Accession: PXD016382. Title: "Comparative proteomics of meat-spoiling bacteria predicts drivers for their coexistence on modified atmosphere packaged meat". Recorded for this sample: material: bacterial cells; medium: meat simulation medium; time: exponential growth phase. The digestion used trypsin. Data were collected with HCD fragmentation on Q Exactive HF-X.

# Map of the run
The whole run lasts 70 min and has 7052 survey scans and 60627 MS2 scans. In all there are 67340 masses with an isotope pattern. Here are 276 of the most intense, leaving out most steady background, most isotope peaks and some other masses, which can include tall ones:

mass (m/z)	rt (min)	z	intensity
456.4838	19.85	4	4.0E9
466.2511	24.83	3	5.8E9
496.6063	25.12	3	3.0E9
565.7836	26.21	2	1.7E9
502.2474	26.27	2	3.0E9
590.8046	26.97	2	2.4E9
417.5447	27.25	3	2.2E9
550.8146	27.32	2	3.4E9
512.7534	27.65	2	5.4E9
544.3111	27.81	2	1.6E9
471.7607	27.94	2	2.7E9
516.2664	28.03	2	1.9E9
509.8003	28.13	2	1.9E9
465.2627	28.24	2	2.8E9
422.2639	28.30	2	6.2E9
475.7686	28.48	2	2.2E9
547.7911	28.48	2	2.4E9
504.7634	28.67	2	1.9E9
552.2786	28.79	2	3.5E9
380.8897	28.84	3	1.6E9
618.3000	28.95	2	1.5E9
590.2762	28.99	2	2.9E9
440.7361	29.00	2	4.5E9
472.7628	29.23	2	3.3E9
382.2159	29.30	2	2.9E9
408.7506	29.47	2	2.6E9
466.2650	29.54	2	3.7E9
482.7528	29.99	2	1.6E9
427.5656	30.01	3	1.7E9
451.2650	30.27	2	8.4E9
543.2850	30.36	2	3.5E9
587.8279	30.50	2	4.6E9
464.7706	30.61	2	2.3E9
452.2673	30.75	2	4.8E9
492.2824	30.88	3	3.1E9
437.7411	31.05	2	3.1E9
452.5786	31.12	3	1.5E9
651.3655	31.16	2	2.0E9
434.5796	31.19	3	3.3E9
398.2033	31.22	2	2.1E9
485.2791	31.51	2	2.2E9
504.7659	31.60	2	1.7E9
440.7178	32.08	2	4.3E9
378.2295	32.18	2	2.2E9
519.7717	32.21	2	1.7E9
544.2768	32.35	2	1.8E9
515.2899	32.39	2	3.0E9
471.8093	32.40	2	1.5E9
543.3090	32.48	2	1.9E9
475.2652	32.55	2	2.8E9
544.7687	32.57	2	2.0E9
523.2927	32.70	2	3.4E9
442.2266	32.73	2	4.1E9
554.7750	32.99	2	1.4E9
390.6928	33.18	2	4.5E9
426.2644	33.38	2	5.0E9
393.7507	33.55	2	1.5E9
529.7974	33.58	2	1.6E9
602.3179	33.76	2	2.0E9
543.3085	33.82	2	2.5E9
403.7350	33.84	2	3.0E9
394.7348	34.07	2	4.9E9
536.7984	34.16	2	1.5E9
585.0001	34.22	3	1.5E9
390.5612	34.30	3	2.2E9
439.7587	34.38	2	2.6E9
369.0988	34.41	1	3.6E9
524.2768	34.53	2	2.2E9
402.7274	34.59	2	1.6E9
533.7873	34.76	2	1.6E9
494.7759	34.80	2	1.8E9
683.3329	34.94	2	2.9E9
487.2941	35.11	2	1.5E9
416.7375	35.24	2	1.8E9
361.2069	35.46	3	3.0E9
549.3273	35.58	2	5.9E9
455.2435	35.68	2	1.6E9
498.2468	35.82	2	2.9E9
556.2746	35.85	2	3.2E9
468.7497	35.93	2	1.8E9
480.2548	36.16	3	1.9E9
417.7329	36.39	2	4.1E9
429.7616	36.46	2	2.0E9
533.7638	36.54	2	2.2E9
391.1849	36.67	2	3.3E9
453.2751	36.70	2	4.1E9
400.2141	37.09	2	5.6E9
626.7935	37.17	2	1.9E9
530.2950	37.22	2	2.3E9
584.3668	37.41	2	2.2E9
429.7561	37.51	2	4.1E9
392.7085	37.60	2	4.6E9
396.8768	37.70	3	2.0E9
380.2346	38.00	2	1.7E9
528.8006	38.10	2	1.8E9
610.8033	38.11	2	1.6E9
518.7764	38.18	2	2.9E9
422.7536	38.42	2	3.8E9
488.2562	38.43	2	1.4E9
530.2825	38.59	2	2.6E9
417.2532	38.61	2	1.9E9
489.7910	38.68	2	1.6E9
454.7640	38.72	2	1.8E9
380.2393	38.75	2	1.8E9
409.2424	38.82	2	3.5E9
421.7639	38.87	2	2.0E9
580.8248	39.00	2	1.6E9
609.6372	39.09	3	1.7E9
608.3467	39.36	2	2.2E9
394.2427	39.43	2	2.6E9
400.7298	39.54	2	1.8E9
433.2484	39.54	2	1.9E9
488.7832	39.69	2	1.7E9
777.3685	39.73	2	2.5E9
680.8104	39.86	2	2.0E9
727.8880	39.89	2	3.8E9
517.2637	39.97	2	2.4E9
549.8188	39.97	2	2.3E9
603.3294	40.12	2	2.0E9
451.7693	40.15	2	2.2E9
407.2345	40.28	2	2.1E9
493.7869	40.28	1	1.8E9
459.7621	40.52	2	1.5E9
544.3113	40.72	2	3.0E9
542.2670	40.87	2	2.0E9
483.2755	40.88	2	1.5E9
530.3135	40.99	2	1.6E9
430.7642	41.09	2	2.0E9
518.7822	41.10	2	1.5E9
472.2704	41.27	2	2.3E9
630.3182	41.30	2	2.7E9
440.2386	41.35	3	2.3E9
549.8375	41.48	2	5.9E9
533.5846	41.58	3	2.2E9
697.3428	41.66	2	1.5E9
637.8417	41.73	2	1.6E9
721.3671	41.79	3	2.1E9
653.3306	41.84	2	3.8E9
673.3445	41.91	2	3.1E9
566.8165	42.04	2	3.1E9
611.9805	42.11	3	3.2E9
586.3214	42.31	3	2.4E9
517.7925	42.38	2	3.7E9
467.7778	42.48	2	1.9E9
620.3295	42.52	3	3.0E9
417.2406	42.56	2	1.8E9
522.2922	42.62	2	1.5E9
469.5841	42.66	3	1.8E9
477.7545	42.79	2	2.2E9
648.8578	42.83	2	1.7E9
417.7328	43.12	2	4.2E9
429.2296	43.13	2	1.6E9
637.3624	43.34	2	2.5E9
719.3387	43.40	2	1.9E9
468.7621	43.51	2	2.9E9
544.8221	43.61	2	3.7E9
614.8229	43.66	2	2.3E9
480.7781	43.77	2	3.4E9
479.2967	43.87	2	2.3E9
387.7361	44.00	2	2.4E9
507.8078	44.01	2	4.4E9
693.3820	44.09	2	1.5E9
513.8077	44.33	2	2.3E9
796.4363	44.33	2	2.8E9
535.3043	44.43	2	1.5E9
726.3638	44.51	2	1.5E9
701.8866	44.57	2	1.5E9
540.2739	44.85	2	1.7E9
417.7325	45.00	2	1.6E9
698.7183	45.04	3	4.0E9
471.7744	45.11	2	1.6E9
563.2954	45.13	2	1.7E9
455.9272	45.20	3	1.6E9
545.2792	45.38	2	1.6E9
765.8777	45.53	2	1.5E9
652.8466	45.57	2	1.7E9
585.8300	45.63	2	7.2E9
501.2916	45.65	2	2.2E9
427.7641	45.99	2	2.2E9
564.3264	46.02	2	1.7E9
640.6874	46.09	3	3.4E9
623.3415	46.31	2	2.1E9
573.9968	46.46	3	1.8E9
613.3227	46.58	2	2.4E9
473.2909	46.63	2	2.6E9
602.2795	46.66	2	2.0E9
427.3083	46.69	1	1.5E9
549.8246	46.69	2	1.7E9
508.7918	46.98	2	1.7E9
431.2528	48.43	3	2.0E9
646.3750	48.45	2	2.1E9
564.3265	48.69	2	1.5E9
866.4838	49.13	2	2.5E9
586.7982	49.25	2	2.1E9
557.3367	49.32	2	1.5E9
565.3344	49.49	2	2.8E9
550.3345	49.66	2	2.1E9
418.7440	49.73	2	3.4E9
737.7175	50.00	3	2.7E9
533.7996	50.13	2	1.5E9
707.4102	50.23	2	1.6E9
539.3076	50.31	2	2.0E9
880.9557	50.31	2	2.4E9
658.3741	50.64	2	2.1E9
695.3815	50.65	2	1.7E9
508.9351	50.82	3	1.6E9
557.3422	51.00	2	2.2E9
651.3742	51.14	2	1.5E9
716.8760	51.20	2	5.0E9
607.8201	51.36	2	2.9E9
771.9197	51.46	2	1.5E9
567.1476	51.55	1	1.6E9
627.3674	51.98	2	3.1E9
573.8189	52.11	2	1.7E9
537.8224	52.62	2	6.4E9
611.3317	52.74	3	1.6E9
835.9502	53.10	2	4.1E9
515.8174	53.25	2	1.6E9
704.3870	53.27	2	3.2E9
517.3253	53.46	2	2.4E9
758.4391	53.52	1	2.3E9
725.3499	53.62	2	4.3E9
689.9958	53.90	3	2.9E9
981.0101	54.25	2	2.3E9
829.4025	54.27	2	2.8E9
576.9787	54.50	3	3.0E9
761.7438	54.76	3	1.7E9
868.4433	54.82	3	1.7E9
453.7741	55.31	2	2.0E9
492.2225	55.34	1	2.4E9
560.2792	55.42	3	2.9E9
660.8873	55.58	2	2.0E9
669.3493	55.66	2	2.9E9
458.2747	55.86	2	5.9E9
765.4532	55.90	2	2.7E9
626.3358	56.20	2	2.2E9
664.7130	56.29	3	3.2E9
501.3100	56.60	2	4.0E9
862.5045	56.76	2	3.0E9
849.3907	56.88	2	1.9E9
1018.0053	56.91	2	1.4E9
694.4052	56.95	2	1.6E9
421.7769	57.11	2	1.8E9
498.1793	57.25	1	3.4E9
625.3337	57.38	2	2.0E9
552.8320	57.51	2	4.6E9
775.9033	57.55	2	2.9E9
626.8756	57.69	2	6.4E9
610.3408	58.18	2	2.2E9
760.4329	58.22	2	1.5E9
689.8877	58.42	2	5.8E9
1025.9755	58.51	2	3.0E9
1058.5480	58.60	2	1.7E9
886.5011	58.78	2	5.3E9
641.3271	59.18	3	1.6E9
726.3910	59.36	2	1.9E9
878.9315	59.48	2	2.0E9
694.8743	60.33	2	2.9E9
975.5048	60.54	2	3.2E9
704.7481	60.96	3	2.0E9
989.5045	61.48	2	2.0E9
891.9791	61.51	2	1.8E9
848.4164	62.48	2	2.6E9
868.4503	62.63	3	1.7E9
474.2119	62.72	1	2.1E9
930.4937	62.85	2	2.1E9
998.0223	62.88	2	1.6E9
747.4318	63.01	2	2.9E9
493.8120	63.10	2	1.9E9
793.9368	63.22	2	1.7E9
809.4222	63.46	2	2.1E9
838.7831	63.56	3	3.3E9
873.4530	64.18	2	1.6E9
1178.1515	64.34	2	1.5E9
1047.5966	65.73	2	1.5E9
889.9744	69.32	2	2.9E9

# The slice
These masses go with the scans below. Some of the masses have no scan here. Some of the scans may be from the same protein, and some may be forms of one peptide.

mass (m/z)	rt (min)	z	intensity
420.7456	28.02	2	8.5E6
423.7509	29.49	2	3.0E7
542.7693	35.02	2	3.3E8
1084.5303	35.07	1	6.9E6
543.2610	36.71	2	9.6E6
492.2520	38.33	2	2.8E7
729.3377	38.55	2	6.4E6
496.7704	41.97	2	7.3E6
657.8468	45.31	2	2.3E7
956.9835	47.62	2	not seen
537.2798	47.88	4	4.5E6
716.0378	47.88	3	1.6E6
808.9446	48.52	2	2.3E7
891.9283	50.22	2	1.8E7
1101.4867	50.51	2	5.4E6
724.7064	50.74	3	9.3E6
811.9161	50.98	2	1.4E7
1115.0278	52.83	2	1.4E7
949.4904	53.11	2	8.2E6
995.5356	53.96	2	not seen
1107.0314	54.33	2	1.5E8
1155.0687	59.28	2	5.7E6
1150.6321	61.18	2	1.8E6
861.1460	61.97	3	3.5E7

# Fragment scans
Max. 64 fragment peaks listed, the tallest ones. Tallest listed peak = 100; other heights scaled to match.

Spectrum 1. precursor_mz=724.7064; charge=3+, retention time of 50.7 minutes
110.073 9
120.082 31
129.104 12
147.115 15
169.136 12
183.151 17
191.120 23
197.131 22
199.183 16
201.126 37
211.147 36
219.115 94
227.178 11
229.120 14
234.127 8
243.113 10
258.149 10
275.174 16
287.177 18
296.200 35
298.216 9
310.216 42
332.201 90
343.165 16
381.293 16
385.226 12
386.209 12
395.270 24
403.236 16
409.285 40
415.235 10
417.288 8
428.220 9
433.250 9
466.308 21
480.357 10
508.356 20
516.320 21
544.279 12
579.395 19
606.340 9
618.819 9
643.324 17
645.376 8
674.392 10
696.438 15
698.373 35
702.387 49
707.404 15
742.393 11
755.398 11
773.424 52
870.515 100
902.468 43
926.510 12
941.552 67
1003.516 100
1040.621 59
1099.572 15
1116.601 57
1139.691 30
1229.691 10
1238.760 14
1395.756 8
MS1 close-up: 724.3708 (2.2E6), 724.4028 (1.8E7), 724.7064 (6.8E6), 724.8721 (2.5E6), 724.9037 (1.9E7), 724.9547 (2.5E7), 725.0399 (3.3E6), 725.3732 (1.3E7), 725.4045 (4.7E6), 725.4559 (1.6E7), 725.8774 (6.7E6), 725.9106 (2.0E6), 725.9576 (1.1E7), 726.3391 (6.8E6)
Top candidate: DLNFTANPGDTVALVGHTGSGK as its M+1 isotope
ID confidence: probable, 90%
Source protein: ABC transporter ATP-binding protein (KIJ07_01255, A0ABS7V247)
Identified fragments: 110.07 H immonium | 120.08 F immonium | 129.10 y1-H2O | 147.12 y1 | 201.13 a2 | 229.12 b2 | 343.17 b3 | 643.32 y7 | 698.37 y15++ | 742.39 y8 | 755.40 y16++ | 926.51 y10

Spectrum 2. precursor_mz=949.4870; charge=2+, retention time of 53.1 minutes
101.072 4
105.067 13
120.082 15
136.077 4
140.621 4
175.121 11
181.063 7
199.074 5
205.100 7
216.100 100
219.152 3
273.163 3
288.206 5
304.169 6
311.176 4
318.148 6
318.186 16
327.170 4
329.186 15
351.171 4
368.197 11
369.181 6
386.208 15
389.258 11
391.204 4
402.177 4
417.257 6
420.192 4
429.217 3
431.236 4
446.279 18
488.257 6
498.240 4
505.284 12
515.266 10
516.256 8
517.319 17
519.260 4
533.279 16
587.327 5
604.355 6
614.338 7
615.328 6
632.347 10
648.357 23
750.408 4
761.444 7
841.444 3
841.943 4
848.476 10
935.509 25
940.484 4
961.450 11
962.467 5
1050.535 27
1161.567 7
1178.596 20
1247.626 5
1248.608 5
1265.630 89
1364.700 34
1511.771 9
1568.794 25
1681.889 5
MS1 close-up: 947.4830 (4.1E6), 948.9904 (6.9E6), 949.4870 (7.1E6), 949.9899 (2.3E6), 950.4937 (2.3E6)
Top candidate: SQIGFVSQDSSIMAGTIR as its M+1 isotope
ID confidence: confident, 99%
Source protein: Multidrug resistance ABC transporter ATP-binding and permease protein (KII88_04675, A0AB35FYR6)
Identified fragments: 101.07 Q immonium | 120.08 F immonium | 175.12 y1 | 199.07 b2-NH3 | 205.10 internal GF | 216.10 b2 | 288.21 y2 | 304.17 internal GFV | 311.18 b3-H2O | 318.19 internal IGF | 329.19 b3 | 368.20 b4-H2O | 369.18 b4-NH3 | 386.21 b4 | 389.26 y3 | 391.20 internal GFVS | 417.26 internal IGFV | 446.28 y4 | 505.28 a5 | 515.27 b5-H2O | 516.26 b5-NH3 | 517.32 y5 | 533.28 b5 | 604.36 a6 | 614.34 b6-H2O | 632.35 b6 | 648.36 y6 | 761.44 y7 | 841.44 y16++ | 841.94 y16++ isotope | 848.48 y8 | 935.51 y9 | 940.48 precursor-NH3++ | 962.47 b9 | 1050.54 y10 | 1161.57 y11-NH3 | 1178.60 y11 | 1247.63 y12-H2O | 1248.61 y12-NH3 | 1265.63 y12 | 1364.70 y13 | 1511.77 y14 | 1568.79 y15 | 1681.89 y16

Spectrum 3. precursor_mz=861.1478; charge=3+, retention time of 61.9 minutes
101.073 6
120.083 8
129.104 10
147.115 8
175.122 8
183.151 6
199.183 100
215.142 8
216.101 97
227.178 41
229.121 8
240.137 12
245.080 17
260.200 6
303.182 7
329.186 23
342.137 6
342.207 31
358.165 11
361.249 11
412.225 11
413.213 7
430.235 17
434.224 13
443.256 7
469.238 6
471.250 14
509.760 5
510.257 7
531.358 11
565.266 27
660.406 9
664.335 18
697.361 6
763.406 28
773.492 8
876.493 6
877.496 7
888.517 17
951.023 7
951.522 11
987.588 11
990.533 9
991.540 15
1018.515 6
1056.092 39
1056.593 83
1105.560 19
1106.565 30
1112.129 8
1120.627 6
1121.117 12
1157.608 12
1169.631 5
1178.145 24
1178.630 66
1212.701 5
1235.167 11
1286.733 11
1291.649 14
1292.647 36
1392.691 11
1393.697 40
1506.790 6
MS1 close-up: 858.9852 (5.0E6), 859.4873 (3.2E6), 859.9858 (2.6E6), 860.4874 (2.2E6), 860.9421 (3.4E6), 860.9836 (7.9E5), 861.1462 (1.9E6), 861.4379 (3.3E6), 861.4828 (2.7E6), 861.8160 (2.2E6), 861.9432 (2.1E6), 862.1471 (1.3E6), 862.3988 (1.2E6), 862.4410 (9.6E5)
Top candidate: LLDEPIEELDKGEIVDIEGLTLK
ID confidence: confident, 99%
Source protein: Multidrug resistance ABC transporter ATP-binding and permease protein (KII88_04675, A0AB35FYR6)
Identified fragments: 129.10 y1-H2O | 147.12 y1 | 199.18 a2 | 227.18 b2 | 260.20 y2 | 342.14 internal DEP | 342.21 b3 | 358.17 internal LDE | 361.25 y3 | 443.26 a4 | 469.24 internal EPIE | 471.25 b4 | 531.36 y5 | 660.41 y6 | 773.49 y7 | 877.50 y16-H2O++ | 888.52 y8 | 951.02 y17++ | 951.52 y17++ isotope | 987.59 y9 | 1056.09 y19++ | 1056.59 y19++ isotope | 1286.73 y12
Another precursor seems to contribute: TNITWDNIVVMMQR [z=2] - 175.12 y1 | 216.10 b2 | 303.18 y2 | 329.19 b3 | 430.24 b4 | 434.22 y3 | 565.27 y4 | 664.34 y5 | 763.41 y6 | 876.49 y7 | 990.53 y8 | 1105.56 y9 | 1291.65 y10 | 1392.69 y11

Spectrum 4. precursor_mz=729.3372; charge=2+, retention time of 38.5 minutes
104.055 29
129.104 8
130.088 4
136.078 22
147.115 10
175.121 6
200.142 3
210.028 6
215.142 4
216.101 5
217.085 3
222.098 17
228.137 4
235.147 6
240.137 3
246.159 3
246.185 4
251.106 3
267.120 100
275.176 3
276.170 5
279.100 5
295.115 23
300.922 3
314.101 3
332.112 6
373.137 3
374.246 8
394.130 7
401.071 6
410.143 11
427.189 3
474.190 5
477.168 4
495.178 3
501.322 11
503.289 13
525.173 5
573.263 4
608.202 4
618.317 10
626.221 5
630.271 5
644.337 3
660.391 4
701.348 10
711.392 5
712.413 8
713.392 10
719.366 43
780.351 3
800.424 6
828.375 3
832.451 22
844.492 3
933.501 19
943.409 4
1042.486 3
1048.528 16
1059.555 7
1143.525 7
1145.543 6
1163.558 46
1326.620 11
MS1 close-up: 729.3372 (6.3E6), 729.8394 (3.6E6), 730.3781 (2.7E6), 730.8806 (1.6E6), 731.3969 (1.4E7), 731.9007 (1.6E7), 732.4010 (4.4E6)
Top candidate: MYDDTITDEQVK
ID confidence: confident, 99%
Source protein: ABC transporter ATP-binding protein (KIJ07_01255, A0ABS7V247)
Identified fragments: 104.06 M immonium | 129.10 y1-H2O | 130.09 y1-NH3 | 136.08 Y immonium | 147.12 y1 | 200.14 internal QV-CO | 215.14 internal TI | 217.09 internal DT | 228.14 internal QV | 246.19 y2 | 251.11 internal YD-CO | 267.12 a2 | 279.10 internal YD | 295.12 b2 | 314.10 internal DDT-H2O | 332.11 internal DDT | 374.25 y3 | 394.13 internal YDD | 410.14 b3 | 474.19 internal TDEQ | 495.18 internal YDDT | 503.29 y4 | 525.17 b4 | 618.32 y5 | 626.22 b5 | 719.37 y6 | 832.45 y7 | 933.50 y8 | 1048.53 y9 | 1145.54 y10-H2O | 1163.56 y10 | 1326.62 y11

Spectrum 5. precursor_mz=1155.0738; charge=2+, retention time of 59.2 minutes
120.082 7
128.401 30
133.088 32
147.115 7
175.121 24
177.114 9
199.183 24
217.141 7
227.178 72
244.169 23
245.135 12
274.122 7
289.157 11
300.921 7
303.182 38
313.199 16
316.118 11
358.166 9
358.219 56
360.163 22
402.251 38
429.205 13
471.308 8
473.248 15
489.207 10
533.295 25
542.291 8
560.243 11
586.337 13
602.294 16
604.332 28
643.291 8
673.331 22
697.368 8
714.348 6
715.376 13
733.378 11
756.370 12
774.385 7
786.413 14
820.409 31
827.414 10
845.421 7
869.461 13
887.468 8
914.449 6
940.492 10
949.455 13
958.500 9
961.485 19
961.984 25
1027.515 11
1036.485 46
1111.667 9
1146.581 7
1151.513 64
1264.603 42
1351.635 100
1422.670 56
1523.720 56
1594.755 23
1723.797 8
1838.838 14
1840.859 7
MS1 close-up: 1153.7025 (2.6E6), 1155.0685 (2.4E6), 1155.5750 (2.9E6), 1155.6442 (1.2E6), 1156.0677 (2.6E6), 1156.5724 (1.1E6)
Top candidate: ILMLDEATASLDSESEAMVQR
ID confidence: confident, 99%
Source protein: Multidrug resistance ABC transporter ATP-binding and permease protein (KII88_04675, A0AB35FYR6)
Identified fragments: 175.12 y1 | 199.18 a2 | 217.14 internal LM-CO | 227.18 b2 | 245.14 internal LM | 303.18 y2 | 316.12 internal DEA | 358.17 internal LDE | 358.22 b3 | 360.16 internal MLD | 402.25 y3 | 429.21 internal LDEA | 471.31 b4 | 473.25 internal LMLD | 489.21 internal MLDE | 533.30 y4 | 586.34 b5 | 604.33 y5 | 697.37 b6-H2O | 715.38 b6 | 733.38 y6 | 786.41 b7 | 820.41 y7 | 869.46 b8-H2O | 887.47 b8 | 940.49 b9-H2O | 949.46 y8 | 958.50 b9 | 1027.52 b10-H2O | 1036.49 y9 | 1151.51 y10 | 1264.60 y11 | 1351.64 y12 | 1422.67 y13 | 1523.72 y14 | 1594.76 y15 | 1723.80 y16 | 1838.84 y17

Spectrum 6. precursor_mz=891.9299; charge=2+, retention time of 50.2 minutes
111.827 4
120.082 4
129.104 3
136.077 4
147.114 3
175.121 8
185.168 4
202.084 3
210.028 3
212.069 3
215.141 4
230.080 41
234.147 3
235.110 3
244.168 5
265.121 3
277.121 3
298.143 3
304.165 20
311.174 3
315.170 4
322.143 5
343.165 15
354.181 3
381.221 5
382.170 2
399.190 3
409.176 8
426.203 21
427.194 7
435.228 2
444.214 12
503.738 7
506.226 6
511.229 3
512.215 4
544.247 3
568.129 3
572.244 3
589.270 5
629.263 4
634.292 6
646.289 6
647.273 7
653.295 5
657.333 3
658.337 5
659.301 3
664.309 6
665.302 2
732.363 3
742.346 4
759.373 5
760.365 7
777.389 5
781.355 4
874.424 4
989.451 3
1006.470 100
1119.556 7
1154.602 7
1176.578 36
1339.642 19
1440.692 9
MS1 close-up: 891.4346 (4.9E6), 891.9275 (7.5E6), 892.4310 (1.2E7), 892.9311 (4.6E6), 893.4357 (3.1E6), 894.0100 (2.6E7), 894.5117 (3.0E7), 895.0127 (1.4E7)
Top candidate: DNLTYGLPQQFSDER
ID confidence: confident, 99%
Source protein: Multidrug resistance ABC transporter ATP-binding and permease protein (KII88_04675, A0AB35FYR6)
Identified fragments: 120.08 F immonium | 136.08 Y immonium | 175.12 y1 | 202.08 a2 | 212.07 b2-H2O | 215.14 internal LT | 230.08 b2 | 235.11 internal FS | 265.12 internal TY | 304.17 y2 | 315.17 a3 | 322.14 internal TYG | 343.17 b3 | 354.18 internal PQQ | 426.20 b4-H2O | 435.23 internal LTYG | 444.21 b4 | 503.74 y8++ | 506.23 y4 | 589.27 b5-H2O | 646.29 b6-H2O | 647.27 b6-NH3 | 653.30 y5 | 759.37 b7-H2O | 760.37 b7-NH3 | 777.39 b7 | 781.36 y6 | 989.45 y8-NH3 | 1006.47 y8 | 1119.56 y9 | 1176.58 y10 | 1339.64 y11 | 1440.69 y12

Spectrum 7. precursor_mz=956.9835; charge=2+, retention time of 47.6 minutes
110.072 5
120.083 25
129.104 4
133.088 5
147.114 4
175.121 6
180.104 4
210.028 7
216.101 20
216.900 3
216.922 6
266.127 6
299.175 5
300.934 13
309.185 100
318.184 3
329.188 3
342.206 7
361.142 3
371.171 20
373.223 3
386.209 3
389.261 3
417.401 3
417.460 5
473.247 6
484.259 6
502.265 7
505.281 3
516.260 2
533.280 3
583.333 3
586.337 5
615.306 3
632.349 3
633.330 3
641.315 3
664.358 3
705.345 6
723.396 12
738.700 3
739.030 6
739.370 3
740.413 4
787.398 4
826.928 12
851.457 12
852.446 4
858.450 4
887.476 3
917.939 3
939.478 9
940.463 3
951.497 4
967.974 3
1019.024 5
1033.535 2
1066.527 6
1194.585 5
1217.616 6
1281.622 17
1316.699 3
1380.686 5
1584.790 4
Top candidate: SQIGFVSQDSSIM[Oxidation]AGTIR
ID confidence: confident, 99%
Source protein: Multidrug resistance ABC transporter ATP-binding and permease protein (KII88_04675, A0AB35FYR6)
Identified fragments: 120.08 F immonium | 175.12 y1 | 216.10 b2 | 299.18 internal QIG | 318.18 internal IGF | 329.19 b3 | 386.21 b4 | 389.26 y3 | 505.28 a5 | 516.26 b5-NH3 | 533.28 b5 | 615.31 b6-NH3 | 632.35 b6 | 641.32 y12++ | 664.36 y6 | 951.50 y9 | 1066.53 y10 | 1194.59 y11 | 1281.62 y12 | 1316.70 y13-CH4SO | 1380.69 y13 | 1584.79 y15

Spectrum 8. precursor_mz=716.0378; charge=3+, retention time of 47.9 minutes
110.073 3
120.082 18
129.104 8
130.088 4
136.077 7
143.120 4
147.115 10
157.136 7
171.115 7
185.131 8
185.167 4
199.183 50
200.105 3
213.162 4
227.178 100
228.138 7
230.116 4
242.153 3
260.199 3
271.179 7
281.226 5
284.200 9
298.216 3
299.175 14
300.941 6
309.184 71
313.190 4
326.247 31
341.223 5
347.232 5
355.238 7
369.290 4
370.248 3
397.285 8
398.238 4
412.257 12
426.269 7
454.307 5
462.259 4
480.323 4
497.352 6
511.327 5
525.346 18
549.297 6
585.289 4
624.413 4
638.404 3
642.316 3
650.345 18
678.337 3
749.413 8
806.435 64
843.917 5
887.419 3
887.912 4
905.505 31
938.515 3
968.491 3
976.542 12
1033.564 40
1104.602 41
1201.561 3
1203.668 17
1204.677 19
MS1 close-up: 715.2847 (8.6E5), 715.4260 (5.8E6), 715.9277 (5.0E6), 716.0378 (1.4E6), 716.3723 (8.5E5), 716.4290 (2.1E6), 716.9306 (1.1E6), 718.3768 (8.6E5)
Top candidate: IAFQHVDFSYDGQHQILK
ID confidence: probable, 90%
Source protein: ABC transporter ATP-binding protein (KIJ07_01255, A0ABS7V247)
Identified fragments: 110.07 H immonium | 120.08 F immonium | 129.10 y1-H2O | 130.09 y1-NH3 | 136.08 Y immonium | 147.12 y1 | 157.14 a2 | 185.13 b2 | 260.20 y2 | 638.40 y5 | 678.34 y17+++ | 843.92 y14++ | 887.42 b15++ | 938.52 y8
Another precursor seems to contribute: LLVAGAVGVTSDTVK [z=2] - 227.18 b2 | 326.25 b3 | 347.23 y3 | 397.29 b4 | 454.31 b5 | 462.26 y4 | 525.35 b6 | 549.30 y5 | 624.41 b7 | 650.35 y6 | 749.41 y7 | 806.44 y8 | 905.51 y9 | 976.54 y10 | 1033.56 y11 | 1104.60 y12 | 1203.67 y13

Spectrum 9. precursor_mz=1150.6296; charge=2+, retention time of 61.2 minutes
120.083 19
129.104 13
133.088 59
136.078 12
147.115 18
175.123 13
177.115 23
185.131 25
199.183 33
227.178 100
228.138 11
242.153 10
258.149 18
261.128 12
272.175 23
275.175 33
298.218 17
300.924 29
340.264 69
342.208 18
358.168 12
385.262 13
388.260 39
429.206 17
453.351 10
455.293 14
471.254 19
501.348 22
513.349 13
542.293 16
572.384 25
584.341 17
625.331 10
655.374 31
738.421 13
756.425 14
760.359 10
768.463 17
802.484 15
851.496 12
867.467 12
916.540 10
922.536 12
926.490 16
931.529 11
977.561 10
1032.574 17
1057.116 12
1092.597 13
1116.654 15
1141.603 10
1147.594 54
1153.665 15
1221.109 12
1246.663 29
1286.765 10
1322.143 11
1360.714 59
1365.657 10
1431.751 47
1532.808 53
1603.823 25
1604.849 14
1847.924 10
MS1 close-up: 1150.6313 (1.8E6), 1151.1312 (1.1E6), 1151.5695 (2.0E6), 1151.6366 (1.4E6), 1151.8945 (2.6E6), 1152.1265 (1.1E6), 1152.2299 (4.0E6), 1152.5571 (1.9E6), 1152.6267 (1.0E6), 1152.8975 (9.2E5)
Top candidate: ILILDEATANVDTETEALIQK
ID confidence: confident, 99%
Source protein: ABC transporter ATP-binding protein (KIJ07_01255, A0ABS7V247)
Identified fragments: 129.10 y1-H2O | 147.12 y1 | 185.13 internal AL | 199.18 a2 | 227.18 b2 | 242.15 internal IQ | 258.15 y2-NH3 | 275.18 y2 | 298.22 internal ALI | 340.26 b3 | 342.21 internal ILD | 358.17 internal LDE | 388.26 y3 | 429.21 internal LDEA | 453.35 b4 | 455.29 internal LILD | 471.25 internal ILDE | 501.35 y4 | 572.38 y5 | 768.46 b7 | 802.48 y7 | 851.50 b8-H2O | 922.54 b9-H2O | 931.53 y8 | 1032.57 y9 | 1147.59 y10 | 1153.67 b11 | 1246.66 y11 | 1360.71 y12 | 1431.75 y13 | 1532.81 y14 | 1603.82 y15 | 1847.92 y17

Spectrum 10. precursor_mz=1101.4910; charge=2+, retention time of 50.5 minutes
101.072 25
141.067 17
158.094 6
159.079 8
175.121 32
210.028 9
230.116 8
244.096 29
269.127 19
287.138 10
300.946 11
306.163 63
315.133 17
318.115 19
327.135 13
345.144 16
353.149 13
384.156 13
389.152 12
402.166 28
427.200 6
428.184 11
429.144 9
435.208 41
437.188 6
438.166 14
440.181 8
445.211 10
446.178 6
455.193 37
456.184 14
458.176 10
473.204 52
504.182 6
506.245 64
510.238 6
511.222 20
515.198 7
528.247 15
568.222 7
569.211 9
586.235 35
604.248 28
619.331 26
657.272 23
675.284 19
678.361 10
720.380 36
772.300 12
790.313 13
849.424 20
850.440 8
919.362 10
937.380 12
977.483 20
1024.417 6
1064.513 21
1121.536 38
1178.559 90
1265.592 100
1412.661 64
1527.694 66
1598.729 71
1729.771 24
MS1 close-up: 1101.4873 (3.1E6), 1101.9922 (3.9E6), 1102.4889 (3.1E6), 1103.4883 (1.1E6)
Top candidate: GTQDAMADFSGGSQETLAEMR
ID confidence: confident, 99%
Source protein: Multidrug resistance ABC transporter ATP-binding and permease protein (KII88_04675, A0AB35FYR6)
Identified fragments: 101.07 Q immonium | 141.07 b2-H2O | 158.09 y1-NH3 | 159.08 b2 | 175.12 y1 | 230.12 internal TQ | 244.10 internal QD | 269.13 b3-H2O | 287.14 b3 | 306.16 y2 | 315.13 internal QDA | 318.12 internal DAM | 327.14 internal TQD-H2O | 345.14 internal TQD | 384.16 b4-H2O | 389.15 internal DAMA | 402.17 b4 | 435.21 y3 | 445.21 a5 | 446.18 internal QDAM | 455.19 b5-H2O | 473.20 b5 | 506.25 y4 | 586.24 b6-H2O | 604.25 b6 | 619.33 y5 | 657.27 b7-H2O | 675.28 b7 | 720.38 y6 | 772.30 b8-H2O | 790.31 b8 | 849.42 y7 | 937.38 b9 | 977.48 y8 | 1024.42 b10 | 1064.51 y9 | 1121.54 y10 | 1178.56 y11 | 1265.59 y12 | 1412.66 y13 | 1527.69 y14 | 1598.73 y15 | 1729.77 y16

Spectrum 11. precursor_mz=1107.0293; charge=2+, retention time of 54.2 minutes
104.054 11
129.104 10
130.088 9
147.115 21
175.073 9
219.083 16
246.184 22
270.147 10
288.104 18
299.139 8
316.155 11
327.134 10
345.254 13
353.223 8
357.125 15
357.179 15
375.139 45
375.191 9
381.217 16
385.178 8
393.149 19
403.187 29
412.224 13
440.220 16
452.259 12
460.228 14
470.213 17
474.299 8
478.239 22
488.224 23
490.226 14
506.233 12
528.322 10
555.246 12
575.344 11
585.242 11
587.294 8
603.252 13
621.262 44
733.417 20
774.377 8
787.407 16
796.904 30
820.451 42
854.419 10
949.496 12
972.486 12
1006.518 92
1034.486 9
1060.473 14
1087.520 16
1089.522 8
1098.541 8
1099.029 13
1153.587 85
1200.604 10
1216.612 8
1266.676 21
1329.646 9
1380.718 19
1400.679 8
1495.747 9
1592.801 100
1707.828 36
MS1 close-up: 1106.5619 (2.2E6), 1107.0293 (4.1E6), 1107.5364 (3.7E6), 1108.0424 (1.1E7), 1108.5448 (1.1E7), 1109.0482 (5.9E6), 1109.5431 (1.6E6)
Top candidate: MSSSIDPDNLFGESGTTEVVK
ID confidence: confident, 99%
Source protein: Asp23/Gls24 family envelope stress response protein (KII88_09485, A0AB35G261)
Identified fragments: 104.05 M immonium | 129.10 y1-H2O | 130.09 y1-NH3 | 147.12 y1 | 175.07 internal SS | 219.08 b2 | 246.18 y2 | 288.10 b3-H2O | 316.16 internal SID | 327.13 internal PDN | 345.25 y3 | 375.14 b4-H2O | 375.19 internal SSSI | 393.15 b4 | 403.19 internal SSID | 440.22 internal PDNL | 474.30 y4 | 478.24 a5 | 488.22 b5-H2O | 506.23 b5 | 575.34 y5 | 587.29 internal PDNLF | 603.25 b6-H2O | 621.26 b6 | 733.42 y7 | 796.90 y15++ | 820.45 y8 | 854.42 y16++ | 949.50 y9 | 1006.52 y10 | 1060.47 b10 | 1153.59 y11 | 1266.68 y12 | 1380.72 y13 | 1495.75 y14 | 1592.80 y15 | 1707.83 y16

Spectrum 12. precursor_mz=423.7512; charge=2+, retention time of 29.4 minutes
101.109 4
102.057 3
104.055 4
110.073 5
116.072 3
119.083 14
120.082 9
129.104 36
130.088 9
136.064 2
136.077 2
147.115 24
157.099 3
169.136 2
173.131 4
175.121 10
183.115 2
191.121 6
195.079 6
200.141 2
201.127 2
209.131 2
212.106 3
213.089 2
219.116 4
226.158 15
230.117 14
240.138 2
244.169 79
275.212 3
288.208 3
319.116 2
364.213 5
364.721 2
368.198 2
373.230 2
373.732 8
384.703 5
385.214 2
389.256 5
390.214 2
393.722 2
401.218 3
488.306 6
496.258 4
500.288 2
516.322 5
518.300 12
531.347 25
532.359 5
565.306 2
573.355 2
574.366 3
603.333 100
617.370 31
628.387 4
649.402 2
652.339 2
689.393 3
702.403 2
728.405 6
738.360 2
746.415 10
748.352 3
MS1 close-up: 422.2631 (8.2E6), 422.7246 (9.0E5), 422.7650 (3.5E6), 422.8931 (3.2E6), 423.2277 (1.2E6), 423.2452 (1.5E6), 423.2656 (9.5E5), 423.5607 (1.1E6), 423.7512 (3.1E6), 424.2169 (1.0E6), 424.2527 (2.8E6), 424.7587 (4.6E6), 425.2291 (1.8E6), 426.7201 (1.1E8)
Top candidate: AFLRDPK
ID confidence: probable, 95%
Source protein: Multidrug resistance ABC transporter ATP-binding and permease protein (KII88_04675, A0AB35FYR6)
Identified fragments: 101.11 K immonium | 120.08 F immonium | 129.10 y1-H2O | 130.09 y1-NH3 | 147.12 y1 | 191.12 a2 | 213.09 internal DP | 219.12 b2 | 226.16 y2-H2O | 244.17 y2 | 488.31 b4 | 603.33 b5 | 628.39 y5

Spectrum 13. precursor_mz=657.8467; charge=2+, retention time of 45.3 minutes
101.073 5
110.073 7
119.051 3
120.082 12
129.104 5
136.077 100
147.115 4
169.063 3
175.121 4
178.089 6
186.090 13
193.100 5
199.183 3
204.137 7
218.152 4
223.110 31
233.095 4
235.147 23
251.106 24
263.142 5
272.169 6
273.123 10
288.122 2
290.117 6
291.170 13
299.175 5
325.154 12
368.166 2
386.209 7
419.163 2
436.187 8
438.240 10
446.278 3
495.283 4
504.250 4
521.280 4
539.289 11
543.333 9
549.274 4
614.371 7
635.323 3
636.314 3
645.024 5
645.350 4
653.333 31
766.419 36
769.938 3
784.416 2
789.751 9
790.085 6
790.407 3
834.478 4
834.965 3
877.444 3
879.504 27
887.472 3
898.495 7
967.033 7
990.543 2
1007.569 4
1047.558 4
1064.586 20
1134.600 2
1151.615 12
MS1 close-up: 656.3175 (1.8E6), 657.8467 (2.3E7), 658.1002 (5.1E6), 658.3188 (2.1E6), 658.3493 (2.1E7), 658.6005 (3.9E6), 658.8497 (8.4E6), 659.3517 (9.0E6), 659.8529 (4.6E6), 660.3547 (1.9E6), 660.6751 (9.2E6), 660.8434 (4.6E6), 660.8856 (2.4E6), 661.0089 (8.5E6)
Top candidate: YSGQLINTFSGK
ID confidence: confident, 99%
Source protein: Multidrug resistance ABC transporter ATP-binding and permease protein (KII88_04675, A0AB35FYR6)
Identified fragments: 101.07 Q immonium | 120.08 F immonium | 129.10 y1-H2O | 136.08 Y immonium | 147.12 y1 | 186.09 internal GQ | 204.14 y2 | 223.11 a2 | 233.10 b2-H2O | 251.11 b2 | 273.12 internal SGQ | 290.12 b3-H2O | 291.17 y3 | 299.18 internal GQL | 386.21 internal SGQL | 419.16 b4-NH3 | 436.19 b4 | 438.24 y4 | 495.28 y9-H2O++ | 521.28 y5-H2O | 539.29 y5 | 549.27 b5 | 635.32 y6-H2O | 653.33 y6 | 766.42 y7 | 877.44 b8 | 879.50 y8 | 990.54 y9-NH3 | 1007.57 y9 | 1047.56 y10-NH3 | 1064.59 y10 | 1134.60 y11-NH3 | 1151.62 y11

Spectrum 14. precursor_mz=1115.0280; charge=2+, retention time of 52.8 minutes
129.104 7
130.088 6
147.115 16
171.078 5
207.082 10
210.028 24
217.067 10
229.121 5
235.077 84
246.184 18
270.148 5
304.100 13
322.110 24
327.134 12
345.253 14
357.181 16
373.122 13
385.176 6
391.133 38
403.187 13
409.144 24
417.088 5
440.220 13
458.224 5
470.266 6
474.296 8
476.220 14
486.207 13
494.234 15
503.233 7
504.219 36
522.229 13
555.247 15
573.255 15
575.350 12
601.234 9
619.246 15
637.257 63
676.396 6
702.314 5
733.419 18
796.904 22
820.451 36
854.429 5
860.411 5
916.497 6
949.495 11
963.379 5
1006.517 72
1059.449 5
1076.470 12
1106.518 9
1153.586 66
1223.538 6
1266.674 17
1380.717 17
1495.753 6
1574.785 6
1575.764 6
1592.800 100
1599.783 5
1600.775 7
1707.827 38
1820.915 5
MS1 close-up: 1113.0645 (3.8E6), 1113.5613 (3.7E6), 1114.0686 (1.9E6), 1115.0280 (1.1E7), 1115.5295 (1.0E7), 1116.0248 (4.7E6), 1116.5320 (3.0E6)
Relative to scan 11, this peptide measures about 16.00 Da heavier. Recurring here: that scan's y10, y11, y12, y13, y14, y15, y15++ and y16. Moved by the same mass: scan 11's b2 to 235.08, b4 to 409.14, b5 to 522.23, b6 to 637.26, b10 to 1076.47.
Top candidate: M[Oxidation]SSSIDPDNLFGESGTTEVVK
ID confidence: confident, 99%
Source protein: Asp23/Gls24 family envelope stress response protein (KII88_09485, A0AB35G261)
Identified fragments: 129.10 y1-H2O | 130.09 y1-NH3 | 147.12 y1 | 171.08 b2-CH4SO | 207.08 a2 | 217.07 b2-H2O | 229.12 internal ID | 235.08 b2 | 246.18 y2 | 304.10 b3-H2O | 322.11 b3 | 327.13 internal PDN | 345.25 y3 | 391.13 b4-H2O | 403.19 internal SSID | 409.14 b4 | 440.22 internal PDNL | 474.30 y4 | 494.23 a5 | 504.22 b5-H2O | 522.23 b5 | 573.26 b6-CH4SO | 575.35 y5 | 619.25 b6-H2O | 637.26 b6 | 676.40 y6 | 733.42 y7 | 796.90 y15++ | 820.45 y8 | 949.50 y9 | 963.38 b9 | 1006.52 y10 | 1059.45 b10-NH3 | 1076.47 b10 | 1106.52 precursor-NH3++ | 1153.59 y11 | 1223.54 b11 | 1266.67 y12 | 1380.72 y13 | 1495.75 y14 | 1574.79 y15-H2O | 1575.76 y15-NH3 | 1592.80 y15 | 1707.83 y16 | 1820.92 y17

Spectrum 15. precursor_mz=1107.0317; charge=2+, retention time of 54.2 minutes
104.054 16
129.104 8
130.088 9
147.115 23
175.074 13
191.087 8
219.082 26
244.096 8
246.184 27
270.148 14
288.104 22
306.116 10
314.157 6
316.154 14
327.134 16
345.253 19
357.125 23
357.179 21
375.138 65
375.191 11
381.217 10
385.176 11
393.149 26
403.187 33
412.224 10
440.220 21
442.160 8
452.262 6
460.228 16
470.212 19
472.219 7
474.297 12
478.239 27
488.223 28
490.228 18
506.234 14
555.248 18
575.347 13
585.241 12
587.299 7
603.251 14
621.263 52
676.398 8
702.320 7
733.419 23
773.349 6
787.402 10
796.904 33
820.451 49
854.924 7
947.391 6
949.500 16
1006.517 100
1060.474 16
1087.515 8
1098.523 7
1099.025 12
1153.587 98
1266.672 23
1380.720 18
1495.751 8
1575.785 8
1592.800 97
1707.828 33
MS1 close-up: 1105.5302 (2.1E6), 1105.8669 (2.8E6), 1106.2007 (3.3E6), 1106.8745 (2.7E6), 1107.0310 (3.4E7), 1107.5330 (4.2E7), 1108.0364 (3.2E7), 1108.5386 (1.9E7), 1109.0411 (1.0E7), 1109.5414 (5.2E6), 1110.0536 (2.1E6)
Same precursor as scan 11 and at about the same time. Shared peaks include scan 11's y10, y11, y12, y13, y14, y15, y15++ and y16.
Top candidate: MSSSIDPDNLFGESGTTEVVK
ID confidence: confident, 99%
Source protein: Asp23/Gls24 family envelope stress response protein (KII88_09485, A0AB35G261)
Identified fragments: 104.05 M immonium | 129.10 y1-H2O | 130.09 y1-NH3 | 147.12 y1 | 175.07 internal SS | 191.09 a2 | 219.08 b2 | 246.18 y2 | 288.10 b3-H2O | 306.12 b3 | 316.15 internal SID | 327.13 internal PDN | 345.25 y3 | 375.14 b4-H2O | 375.19 internal SSSI | 393.15 b4 | 403.19 internal SSID | 440.22 internal PDNL | 442.16 internal DPDN | 474.30 y4 | 478.24 a5 | 488.22 b5-H2O | 506.23 b5 | 575.35 y5 | 603.25 b6-H2O | 621.26 b6 | 676.40 y6 | 733.42 y7 | 796.90 y15++ | 820.45 y8 | 947.39 b9 | 949.50 y9 | 1006.52 y10 | 1060.47 b10 | 1098.52 precursor-NH3++ | 1099.03 precursor-NH3++ isotope | 1153.59 y11 | 1266.67 y12 | 1380.72 y13 | 1495.75 y14 | 1575.79 y15-NH3 | 1592.80 y15 | 1707.83 y16

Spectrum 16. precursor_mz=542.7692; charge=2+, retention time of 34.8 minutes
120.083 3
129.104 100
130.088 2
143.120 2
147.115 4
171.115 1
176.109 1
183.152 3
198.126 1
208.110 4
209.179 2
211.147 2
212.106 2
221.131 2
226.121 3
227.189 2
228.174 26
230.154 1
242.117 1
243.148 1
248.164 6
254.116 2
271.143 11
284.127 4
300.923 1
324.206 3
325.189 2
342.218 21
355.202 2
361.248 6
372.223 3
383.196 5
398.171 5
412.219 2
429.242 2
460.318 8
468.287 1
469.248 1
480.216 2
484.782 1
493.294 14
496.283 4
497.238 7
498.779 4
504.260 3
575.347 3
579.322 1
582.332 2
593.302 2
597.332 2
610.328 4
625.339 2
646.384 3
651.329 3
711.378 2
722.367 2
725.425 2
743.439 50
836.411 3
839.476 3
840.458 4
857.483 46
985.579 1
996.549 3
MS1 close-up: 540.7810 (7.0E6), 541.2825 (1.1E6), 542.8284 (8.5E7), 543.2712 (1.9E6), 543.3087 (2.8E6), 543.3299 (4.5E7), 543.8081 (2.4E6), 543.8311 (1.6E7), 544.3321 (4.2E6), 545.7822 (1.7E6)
Top candidate: FTNAFGSNAR
ID confidence: probable, 90%
Source protein: Asp23/Gls24 family envelope stress response protein (KII88_09485, A0AB35G261)
Identified fragments: 120.08 F immonium | 221.13 a2 | 504.26 y5 | 651.33 y6 | 722.37 y7 | 836.41 y8

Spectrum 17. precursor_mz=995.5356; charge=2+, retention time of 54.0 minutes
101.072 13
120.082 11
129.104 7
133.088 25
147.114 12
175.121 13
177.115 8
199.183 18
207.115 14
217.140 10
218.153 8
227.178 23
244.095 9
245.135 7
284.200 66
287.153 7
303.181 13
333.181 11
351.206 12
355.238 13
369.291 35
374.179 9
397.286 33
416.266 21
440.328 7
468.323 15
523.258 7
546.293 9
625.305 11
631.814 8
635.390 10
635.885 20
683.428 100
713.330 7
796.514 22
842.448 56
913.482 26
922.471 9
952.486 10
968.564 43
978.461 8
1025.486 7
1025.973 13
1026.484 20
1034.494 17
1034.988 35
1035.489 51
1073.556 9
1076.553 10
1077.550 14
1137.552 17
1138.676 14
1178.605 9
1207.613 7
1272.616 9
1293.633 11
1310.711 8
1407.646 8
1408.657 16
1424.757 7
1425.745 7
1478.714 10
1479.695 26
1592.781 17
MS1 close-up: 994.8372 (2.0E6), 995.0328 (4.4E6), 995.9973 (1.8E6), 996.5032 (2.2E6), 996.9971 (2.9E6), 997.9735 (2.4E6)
Top candidate: ILGILADDTYAPAQNVDAK as its M+2 isotope
ID confidence: confident, 99%
Source protein: ABC transporter ATP-binding protein (KIJ07_01255, A0ABS7V247)
Identified fragments: 101.07 Q immonium | 129.10 y1-H2O | 147.11 y1 | 199.18 a2 | 218.15 y2 | 227.18 b2 | 284.20 b3 | 333.18 y3 | 355.24 internal GILA | 369.29 a4 | 397.29 b4 | 546.29 y5 | 625.31 internal PAQNVD | 842.45 y8 | 913.48 y9 | 1076.55 y10 | 1077.55 y10 isotope | 1407.65 y13 | 1408.66 y13 isotope | 1424.76 b14-H2O | 1425.75 b14-NH3

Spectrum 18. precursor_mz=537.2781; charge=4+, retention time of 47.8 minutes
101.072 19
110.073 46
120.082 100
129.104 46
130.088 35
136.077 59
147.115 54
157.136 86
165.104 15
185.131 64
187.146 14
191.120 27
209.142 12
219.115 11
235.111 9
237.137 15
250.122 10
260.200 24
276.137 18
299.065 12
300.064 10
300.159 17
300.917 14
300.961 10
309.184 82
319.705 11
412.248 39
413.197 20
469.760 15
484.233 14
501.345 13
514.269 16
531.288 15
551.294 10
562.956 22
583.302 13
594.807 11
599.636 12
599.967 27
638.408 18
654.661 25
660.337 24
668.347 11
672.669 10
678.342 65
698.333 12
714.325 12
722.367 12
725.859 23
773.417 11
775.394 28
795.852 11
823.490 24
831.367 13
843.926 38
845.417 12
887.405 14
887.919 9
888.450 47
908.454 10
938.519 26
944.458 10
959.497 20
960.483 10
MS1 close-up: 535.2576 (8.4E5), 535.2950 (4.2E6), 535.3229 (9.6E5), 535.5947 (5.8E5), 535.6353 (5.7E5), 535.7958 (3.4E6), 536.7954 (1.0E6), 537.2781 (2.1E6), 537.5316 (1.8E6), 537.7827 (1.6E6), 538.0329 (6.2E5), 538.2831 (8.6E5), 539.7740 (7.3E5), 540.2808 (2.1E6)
Same neutral mass as scan 8, in a different charge state and at about the same time. The peaks in common include scan 8's b2, b15++, y1, y2, y5, y8, y14++ and y17+++.
Top candidate: IAFQHVDFSYDGQHQILK
ID confidence: confident, 99%
Source protein: ABC transporter ATP-binding protein (KIJ07_01255, A0ABS7V247)
Identified fragments: 101.07 Q immonium | 110.07 H immonium | 120.08 F immonium | 129.10 y1-H2O | 130.09 y1-NH3 | 136.08 Y immonium | 147.12 y1 | 157.14 a2 | 185.13 b2 | 187.15 y3++ | 191.12 internal AF-CO | 209.14 internal HV-CO | 219.12 internal AF | 235.11 internal FS | 237.14 internal HV | 260.20 y2 | 276.14 internal FQ | 319.71 y5++ | 412.25 y7++ | 413.20 internal FQH | 469.76 y8++ | 484.23 internal AFQH | 501.35 y4 | 551.29 y9++ | 562.96 y14+++ | 594.81 y10++ | 638.41 y5 | 654.66 y16+++ | 668.35 y11++ | 678.34 y17+++ | 725.86 y12++ | 775.39 y13++ | 823.49 y7 | 843.93 y14++ | 887.41 b15++ | 938.52 y8

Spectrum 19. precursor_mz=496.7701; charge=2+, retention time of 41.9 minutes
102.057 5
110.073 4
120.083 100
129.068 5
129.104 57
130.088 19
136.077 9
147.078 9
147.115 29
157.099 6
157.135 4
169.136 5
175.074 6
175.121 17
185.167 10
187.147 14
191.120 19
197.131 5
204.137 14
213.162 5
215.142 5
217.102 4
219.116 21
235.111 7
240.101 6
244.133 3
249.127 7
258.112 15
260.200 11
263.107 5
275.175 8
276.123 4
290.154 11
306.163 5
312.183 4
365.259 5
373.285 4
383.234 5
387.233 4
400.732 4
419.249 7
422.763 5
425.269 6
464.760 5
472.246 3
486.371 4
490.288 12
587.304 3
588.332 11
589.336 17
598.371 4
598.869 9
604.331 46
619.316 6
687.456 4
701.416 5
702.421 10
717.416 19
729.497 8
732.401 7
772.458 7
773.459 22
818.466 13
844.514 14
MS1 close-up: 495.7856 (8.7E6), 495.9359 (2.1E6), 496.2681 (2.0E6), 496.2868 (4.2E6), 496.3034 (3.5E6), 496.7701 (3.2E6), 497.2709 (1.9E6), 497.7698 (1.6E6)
Top candidate: SSTINALMR
ID confidence: confident, 99%
Source protein: ABC transporter ATP-binding protein (KIJ07_01255, A0ABS7V247)
Identified fragments: 147.08 a2 | 175.07 b2 | 175.12 y1 | 258.11 b3-H2O | 276.12 b3 | 306.16 y2 | 400.73 y7-H2O++ | 419.25 y3 | 490.29 y4 | 587.30 y5-NH3 | 604.33 y5 | 717.42 y6 | 818.47 y7
Another precursor seems to contribute: FAALYLHR [z=2] - 219.12 b2 | 290.15 b3 | 312.18 y2 | 425.27 y3 | 588.33 y4 | 701.42 y5 | 772.46 y6

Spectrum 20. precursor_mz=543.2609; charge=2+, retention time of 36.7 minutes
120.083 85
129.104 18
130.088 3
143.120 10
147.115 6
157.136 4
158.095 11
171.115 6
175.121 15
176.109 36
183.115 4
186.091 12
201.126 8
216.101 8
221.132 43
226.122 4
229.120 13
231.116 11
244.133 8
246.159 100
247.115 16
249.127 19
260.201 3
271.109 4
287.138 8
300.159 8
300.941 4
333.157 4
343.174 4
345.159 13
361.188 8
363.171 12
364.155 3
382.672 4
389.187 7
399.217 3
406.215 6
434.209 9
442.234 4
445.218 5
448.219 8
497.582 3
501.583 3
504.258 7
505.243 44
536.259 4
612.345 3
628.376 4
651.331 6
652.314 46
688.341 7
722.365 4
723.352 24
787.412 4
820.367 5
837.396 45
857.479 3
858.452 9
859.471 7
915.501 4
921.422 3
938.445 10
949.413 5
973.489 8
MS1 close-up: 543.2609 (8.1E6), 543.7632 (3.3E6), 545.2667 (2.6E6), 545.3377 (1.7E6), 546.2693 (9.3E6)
Relative to scan 16, the neutral mass is about 0.98 Da heavier. Shifted by that mass: scan 16's y5 to 505.24, y6 to 652.31, y7 to 723.35, y8 to 837.40.
Top candidate: FTNAFGSN[Deamidated]AR
ID confidence: confident, 99%
Source protein: Asp23/Gls24 family envelope stress response protein (KII88_09485, A0AB35G261)
Identified fragments: 120.08 F immonium | 158.10 y1-NH3 | 175.12 y1 | 186.09 internal NA | 216.10 internal TN | 221.13 a2 | 231.12 b2-H2O | 246.16 y2 | 249.13 b2 | 287.14 internal TNA | 333.16 internal NAF | 345.16 b3-H2O | 361.19 y3 | 363.17 b3 | 406.22 a4 | 434.21 b4 | 448.22 y4 | 505.24 y5 | 652.31 y6 | 723.35 y7 | 820.37 y8-NH3 | 837.40 y8 | 921.42 y9-NH3 | 938.45 y9

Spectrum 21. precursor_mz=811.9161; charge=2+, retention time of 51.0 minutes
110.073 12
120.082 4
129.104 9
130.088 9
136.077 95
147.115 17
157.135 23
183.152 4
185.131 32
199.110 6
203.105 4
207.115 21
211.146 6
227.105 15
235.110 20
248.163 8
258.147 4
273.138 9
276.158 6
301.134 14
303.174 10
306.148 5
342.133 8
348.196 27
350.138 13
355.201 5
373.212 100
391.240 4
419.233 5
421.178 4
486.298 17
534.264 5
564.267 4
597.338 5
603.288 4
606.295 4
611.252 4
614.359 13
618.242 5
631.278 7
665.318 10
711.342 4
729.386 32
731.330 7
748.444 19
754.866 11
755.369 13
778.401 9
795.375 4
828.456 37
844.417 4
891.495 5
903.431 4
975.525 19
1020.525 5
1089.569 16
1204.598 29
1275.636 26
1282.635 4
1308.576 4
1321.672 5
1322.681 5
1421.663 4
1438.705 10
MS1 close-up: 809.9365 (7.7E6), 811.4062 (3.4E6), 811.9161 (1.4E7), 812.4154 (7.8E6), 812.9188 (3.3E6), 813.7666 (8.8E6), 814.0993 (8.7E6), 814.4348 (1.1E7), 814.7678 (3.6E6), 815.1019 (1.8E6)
Top candidate: LAYADNFVDQLPEK
ID confidence: confident, 99%
Source protein: Multidrug resistance ABC transporter ATP-binding and permease protein (KII88_04675, A0AB35FYR6)
Identified fragments: 120.08 F immonium | 129.10 y1-H2O | 130.09 y1-NH3 | 136.08 Y immonium | 147.12 y1 | 157.14 a2 | 183.15 internal LP-CO | 185.13 b2 | 199.11 internal PE-CO | 207.12 internal AY-CO | 211.15 internal LP | 227.11 internal PE | 235.11 internal AY | 258.15 y2-H2O | 276.16 y2 | 306.15 internal AYA | 348.20 b3 | 350.14 internal YAD | 355.20 y3-H2O | 373.21 y3 | 391.24 a4 | 419.23 b4 | 421.18 internal AYAD | 486.30 y4 | 534.26 b5 | 614.36 y5 | 631.28 b6-NH3 | 711.34 y12-NH3++ | 729.39 y6 | 755.37 y13++ | 795.38 b7 | 828.46 y7 | 975.53 y8 | 1089.57 y9 | 1204.60 y10 | 1275.64 y11 | 1421.66 y12-NH3 | 1438.71 y12

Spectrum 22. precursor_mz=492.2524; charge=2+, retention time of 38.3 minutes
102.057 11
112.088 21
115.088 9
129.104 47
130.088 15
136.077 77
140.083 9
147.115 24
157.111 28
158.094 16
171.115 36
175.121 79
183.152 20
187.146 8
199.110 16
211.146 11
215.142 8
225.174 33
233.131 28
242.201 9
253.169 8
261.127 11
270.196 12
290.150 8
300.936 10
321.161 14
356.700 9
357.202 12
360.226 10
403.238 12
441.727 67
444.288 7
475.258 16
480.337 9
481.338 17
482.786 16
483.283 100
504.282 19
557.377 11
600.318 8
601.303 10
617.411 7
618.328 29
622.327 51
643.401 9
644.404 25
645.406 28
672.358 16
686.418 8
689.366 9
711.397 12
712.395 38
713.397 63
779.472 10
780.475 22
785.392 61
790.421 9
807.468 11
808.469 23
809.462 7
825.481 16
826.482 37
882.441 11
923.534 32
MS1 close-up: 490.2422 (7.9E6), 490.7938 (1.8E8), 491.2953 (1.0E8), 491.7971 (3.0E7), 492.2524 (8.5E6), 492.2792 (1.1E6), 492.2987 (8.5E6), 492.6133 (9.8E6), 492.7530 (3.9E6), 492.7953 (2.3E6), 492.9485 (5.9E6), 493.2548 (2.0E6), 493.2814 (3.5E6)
Top candidate: TPYFDNVK
ID confidence: confident, 99%
Source protein: Multidrug resistance ABC transporter ATP-binding and permease protein (KII88_04675, A0AB35FYR6)
Identified fragments: 129.10 y1-H2O | 130.09 y1-NH3 | 136.08 Y immonium | 147.12 y1 | 171.12 a2 | 199.11 b2 | 360.23 y3 | 441.73 y7++ | 475.26 y4 | 622.33 y5 | 785.39 y6 | 882.44 y7

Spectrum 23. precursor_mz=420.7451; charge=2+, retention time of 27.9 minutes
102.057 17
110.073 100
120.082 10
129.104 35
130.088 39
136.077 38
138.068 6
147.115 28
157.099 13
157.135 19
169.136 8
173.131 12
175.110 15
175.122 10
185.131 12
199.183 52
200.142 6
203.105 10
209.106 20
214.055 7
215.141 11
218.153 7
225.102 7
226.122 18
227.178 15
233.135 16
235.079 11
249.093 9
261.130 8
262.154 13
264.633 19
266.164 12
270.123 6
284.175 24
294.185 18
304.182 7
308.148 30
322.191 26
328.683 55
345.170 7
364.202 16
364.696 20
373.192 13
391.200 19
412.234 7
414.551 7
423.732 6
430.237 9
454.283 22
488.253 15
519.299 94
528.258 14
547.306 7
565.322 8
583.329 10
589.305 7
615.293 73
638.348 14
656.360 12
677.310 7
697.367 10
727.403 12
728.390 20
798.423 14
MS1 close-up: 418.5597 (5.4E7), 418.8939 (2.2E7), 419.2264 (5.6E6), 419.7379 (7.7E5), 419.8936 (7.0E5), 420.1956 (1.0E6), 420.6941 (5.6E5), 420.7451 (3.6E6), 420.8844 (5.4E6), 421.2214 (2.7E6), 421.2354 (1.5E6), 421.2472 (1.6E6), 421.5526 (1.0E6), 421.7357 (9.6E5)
Top candidate: IAHPQFK
ID confidence: likely, 70%
Close rivals: none of these, unlikely, 30%
Source protein: Multidrug resistance ABC transporter ATP-binding and permease protein (KII88_04675, A0AB35FYR6), if the peptide is right
Identified fragments: 110.07 H immonium | 120.08 F immonium | 129.10 y1-H2O | 130.09 y1-NH3 | 147.12 y1 | 157.14 a2 | 185.13 b2 | 294.19 y2 | 304.18 b3-H2O | 322.19 b3 | 328.68 y5++ | 364.20 y6++ | 373.19 internal PQF | 412.23 precursor-NH3++ | 519.30 y4 | 547.31 b5 | 656.36 y5 | 727.40 y6
Another precursor seems to contribute: TTM[Oxidation]LTNEGIHK [z=3] - 203.11 b2 | 284.18 y2 | 454.28 y4 | 583.33 y5 | 697.37 y6 | 798.42 y7

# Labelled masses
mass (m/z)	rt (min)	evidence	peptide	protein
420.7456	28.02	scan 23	IAHPQFK (uncertain)	Multidrug resistance ABC transporter ATP-binding and permease protein (A0AB35FYR6), if the peptide is right
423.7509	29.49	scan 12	AFLRDPK	Multidrug resistance ABC transporter ATP-binding and permease protein (A0AB35FYR6)
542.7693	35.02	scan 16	FTNAFGSNAR	Asp23/Gls24 family envelope stress response protein (A0AB35G261)
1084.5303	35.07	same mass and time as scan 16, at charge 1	FTNAFGSNAR	Asp23/Gls24 family envelope stress response protein (A0AB35G261)
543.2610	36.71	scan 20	FTNAFGSN[Deamidated]AR	Asp23/Gls24 family envelope stress response protein (A0AB35G261)
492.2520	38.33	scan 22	TPYFDNVK	Multidrug resistance ABC transporter ATP-binding and permease protein (A0AB35FYR6)
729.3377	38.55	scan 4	MYDDTITDEQVK	ABC transporter ATP-binding protein (A0ABS7V247)
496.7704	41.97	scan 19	SSTINALMR	ABC transporter ATP-binding protein (A0ABS7V247)
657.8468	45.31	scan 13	YSGQLINTFSGK	Multidrug resistance ABC transporter ATP-binding and permease protein (A0AB35FYR6)
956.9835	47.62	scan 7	SQIGFVSQDSSIM[Oxidation]AGTIR	Multidrug resistance ABC transporter ATP-binding and permease protein (A0AB35FYR6)
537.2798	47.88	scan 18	IAFQHVDFSYDGQHQILK	ABC transporter ATP-binding protein (A0ABS7V247)
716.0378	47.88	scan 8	IAFQHVDFSYDGQHQILK	ABC transporter ATP-binding protein (A0ABS7V247)
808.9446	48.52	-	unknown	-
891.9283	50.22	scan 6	DNLTYGLPQQFSDER	Multidrug resistance ABC transporter ATP-binding and permease protein (A0AB35FYR6)
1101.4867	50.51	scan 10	GTQDAMADFSGGSQETLAEMR	Multidrug resistance ABC transporter ATP-binding and permease protein (A0AB35FYR6)
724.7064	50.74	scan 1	DLNFTANPGDTVALVGHTGSGK as its M+1 isotope	ABC transporter ATP-binding protein (A0ABS7V247)
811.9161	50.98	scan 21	LAYADNFVDQLPEK	Multidrug resistance ABC transporter ATP-binding and permease protein (A0AB35FYR6)
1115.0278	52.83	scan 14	M[Oxidation]SSSIDPDNLFGESGTTEVVK	Asp23/Gls24 family envelope stress response protein (A0AB35G261)
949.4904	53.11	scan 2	SQIGFVSQDSSIMAGTIR as its M+1 isotope	Multidrug resistance ABC transporter ATP-binding and permease protein (A0AB35FYR6)
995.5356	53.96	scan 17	ILGILADDTYAPAQNVDAK as its M+2 isotope	ABC transporter ATP-binding protein (A0ABS7V247)
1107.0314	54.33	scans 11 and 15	MSSSIDPDNLFGESGTTEVVK	Asp23/Gls24 family envelope stress response protein (A0AB35G261)
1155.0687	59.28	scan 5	ILMLDEATASLDSESEAMVQR	Multidrug resistance ABC transporter ATP-binding and permease protein (A0AB35FYR6)
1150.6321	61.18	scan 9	ILILDEATANVDTETEALIQK	ABC transporter ATP-binding protein (A0ABS7V247)
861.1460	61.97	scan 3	LLDEPIEELDKGEIVDIEGLTLK	Multidrug resistance ABC transporter ATP-binding and permease protein (A0AB35FYR6)

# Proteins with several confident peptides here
- Scans 1, 4, 8, 9, 17, 18 and 19: 6 peptides of ABC transporter ATP-binding protein (KIJ07_01255, A0ABS7V247). These scans cover residues 330-348, 356-404, 452-463 and 513-533 of its 598 residues.
- Scans 2, 3, 5, 6, 7, 10, 12, 13, 21 and 22: 9 peptides of Multidrug resistance ABC transporter ATP-binding and permease protein (KII88_04675, A0AB35FYR6). These scans cover residues 56-67, 124-131, 206-226, 332-354, 427-459, 466-479 and 504-531 of its 593 residues. Scan 23 may belong here too.
- Scans 11, 14, 15, 16 and 20: 2 peptides of Asp23/Gls24 family envelope stress response protein (KII88_09485, A0AB35G261). These scans cover residues 60-69 and 134-154 of its 154 residues.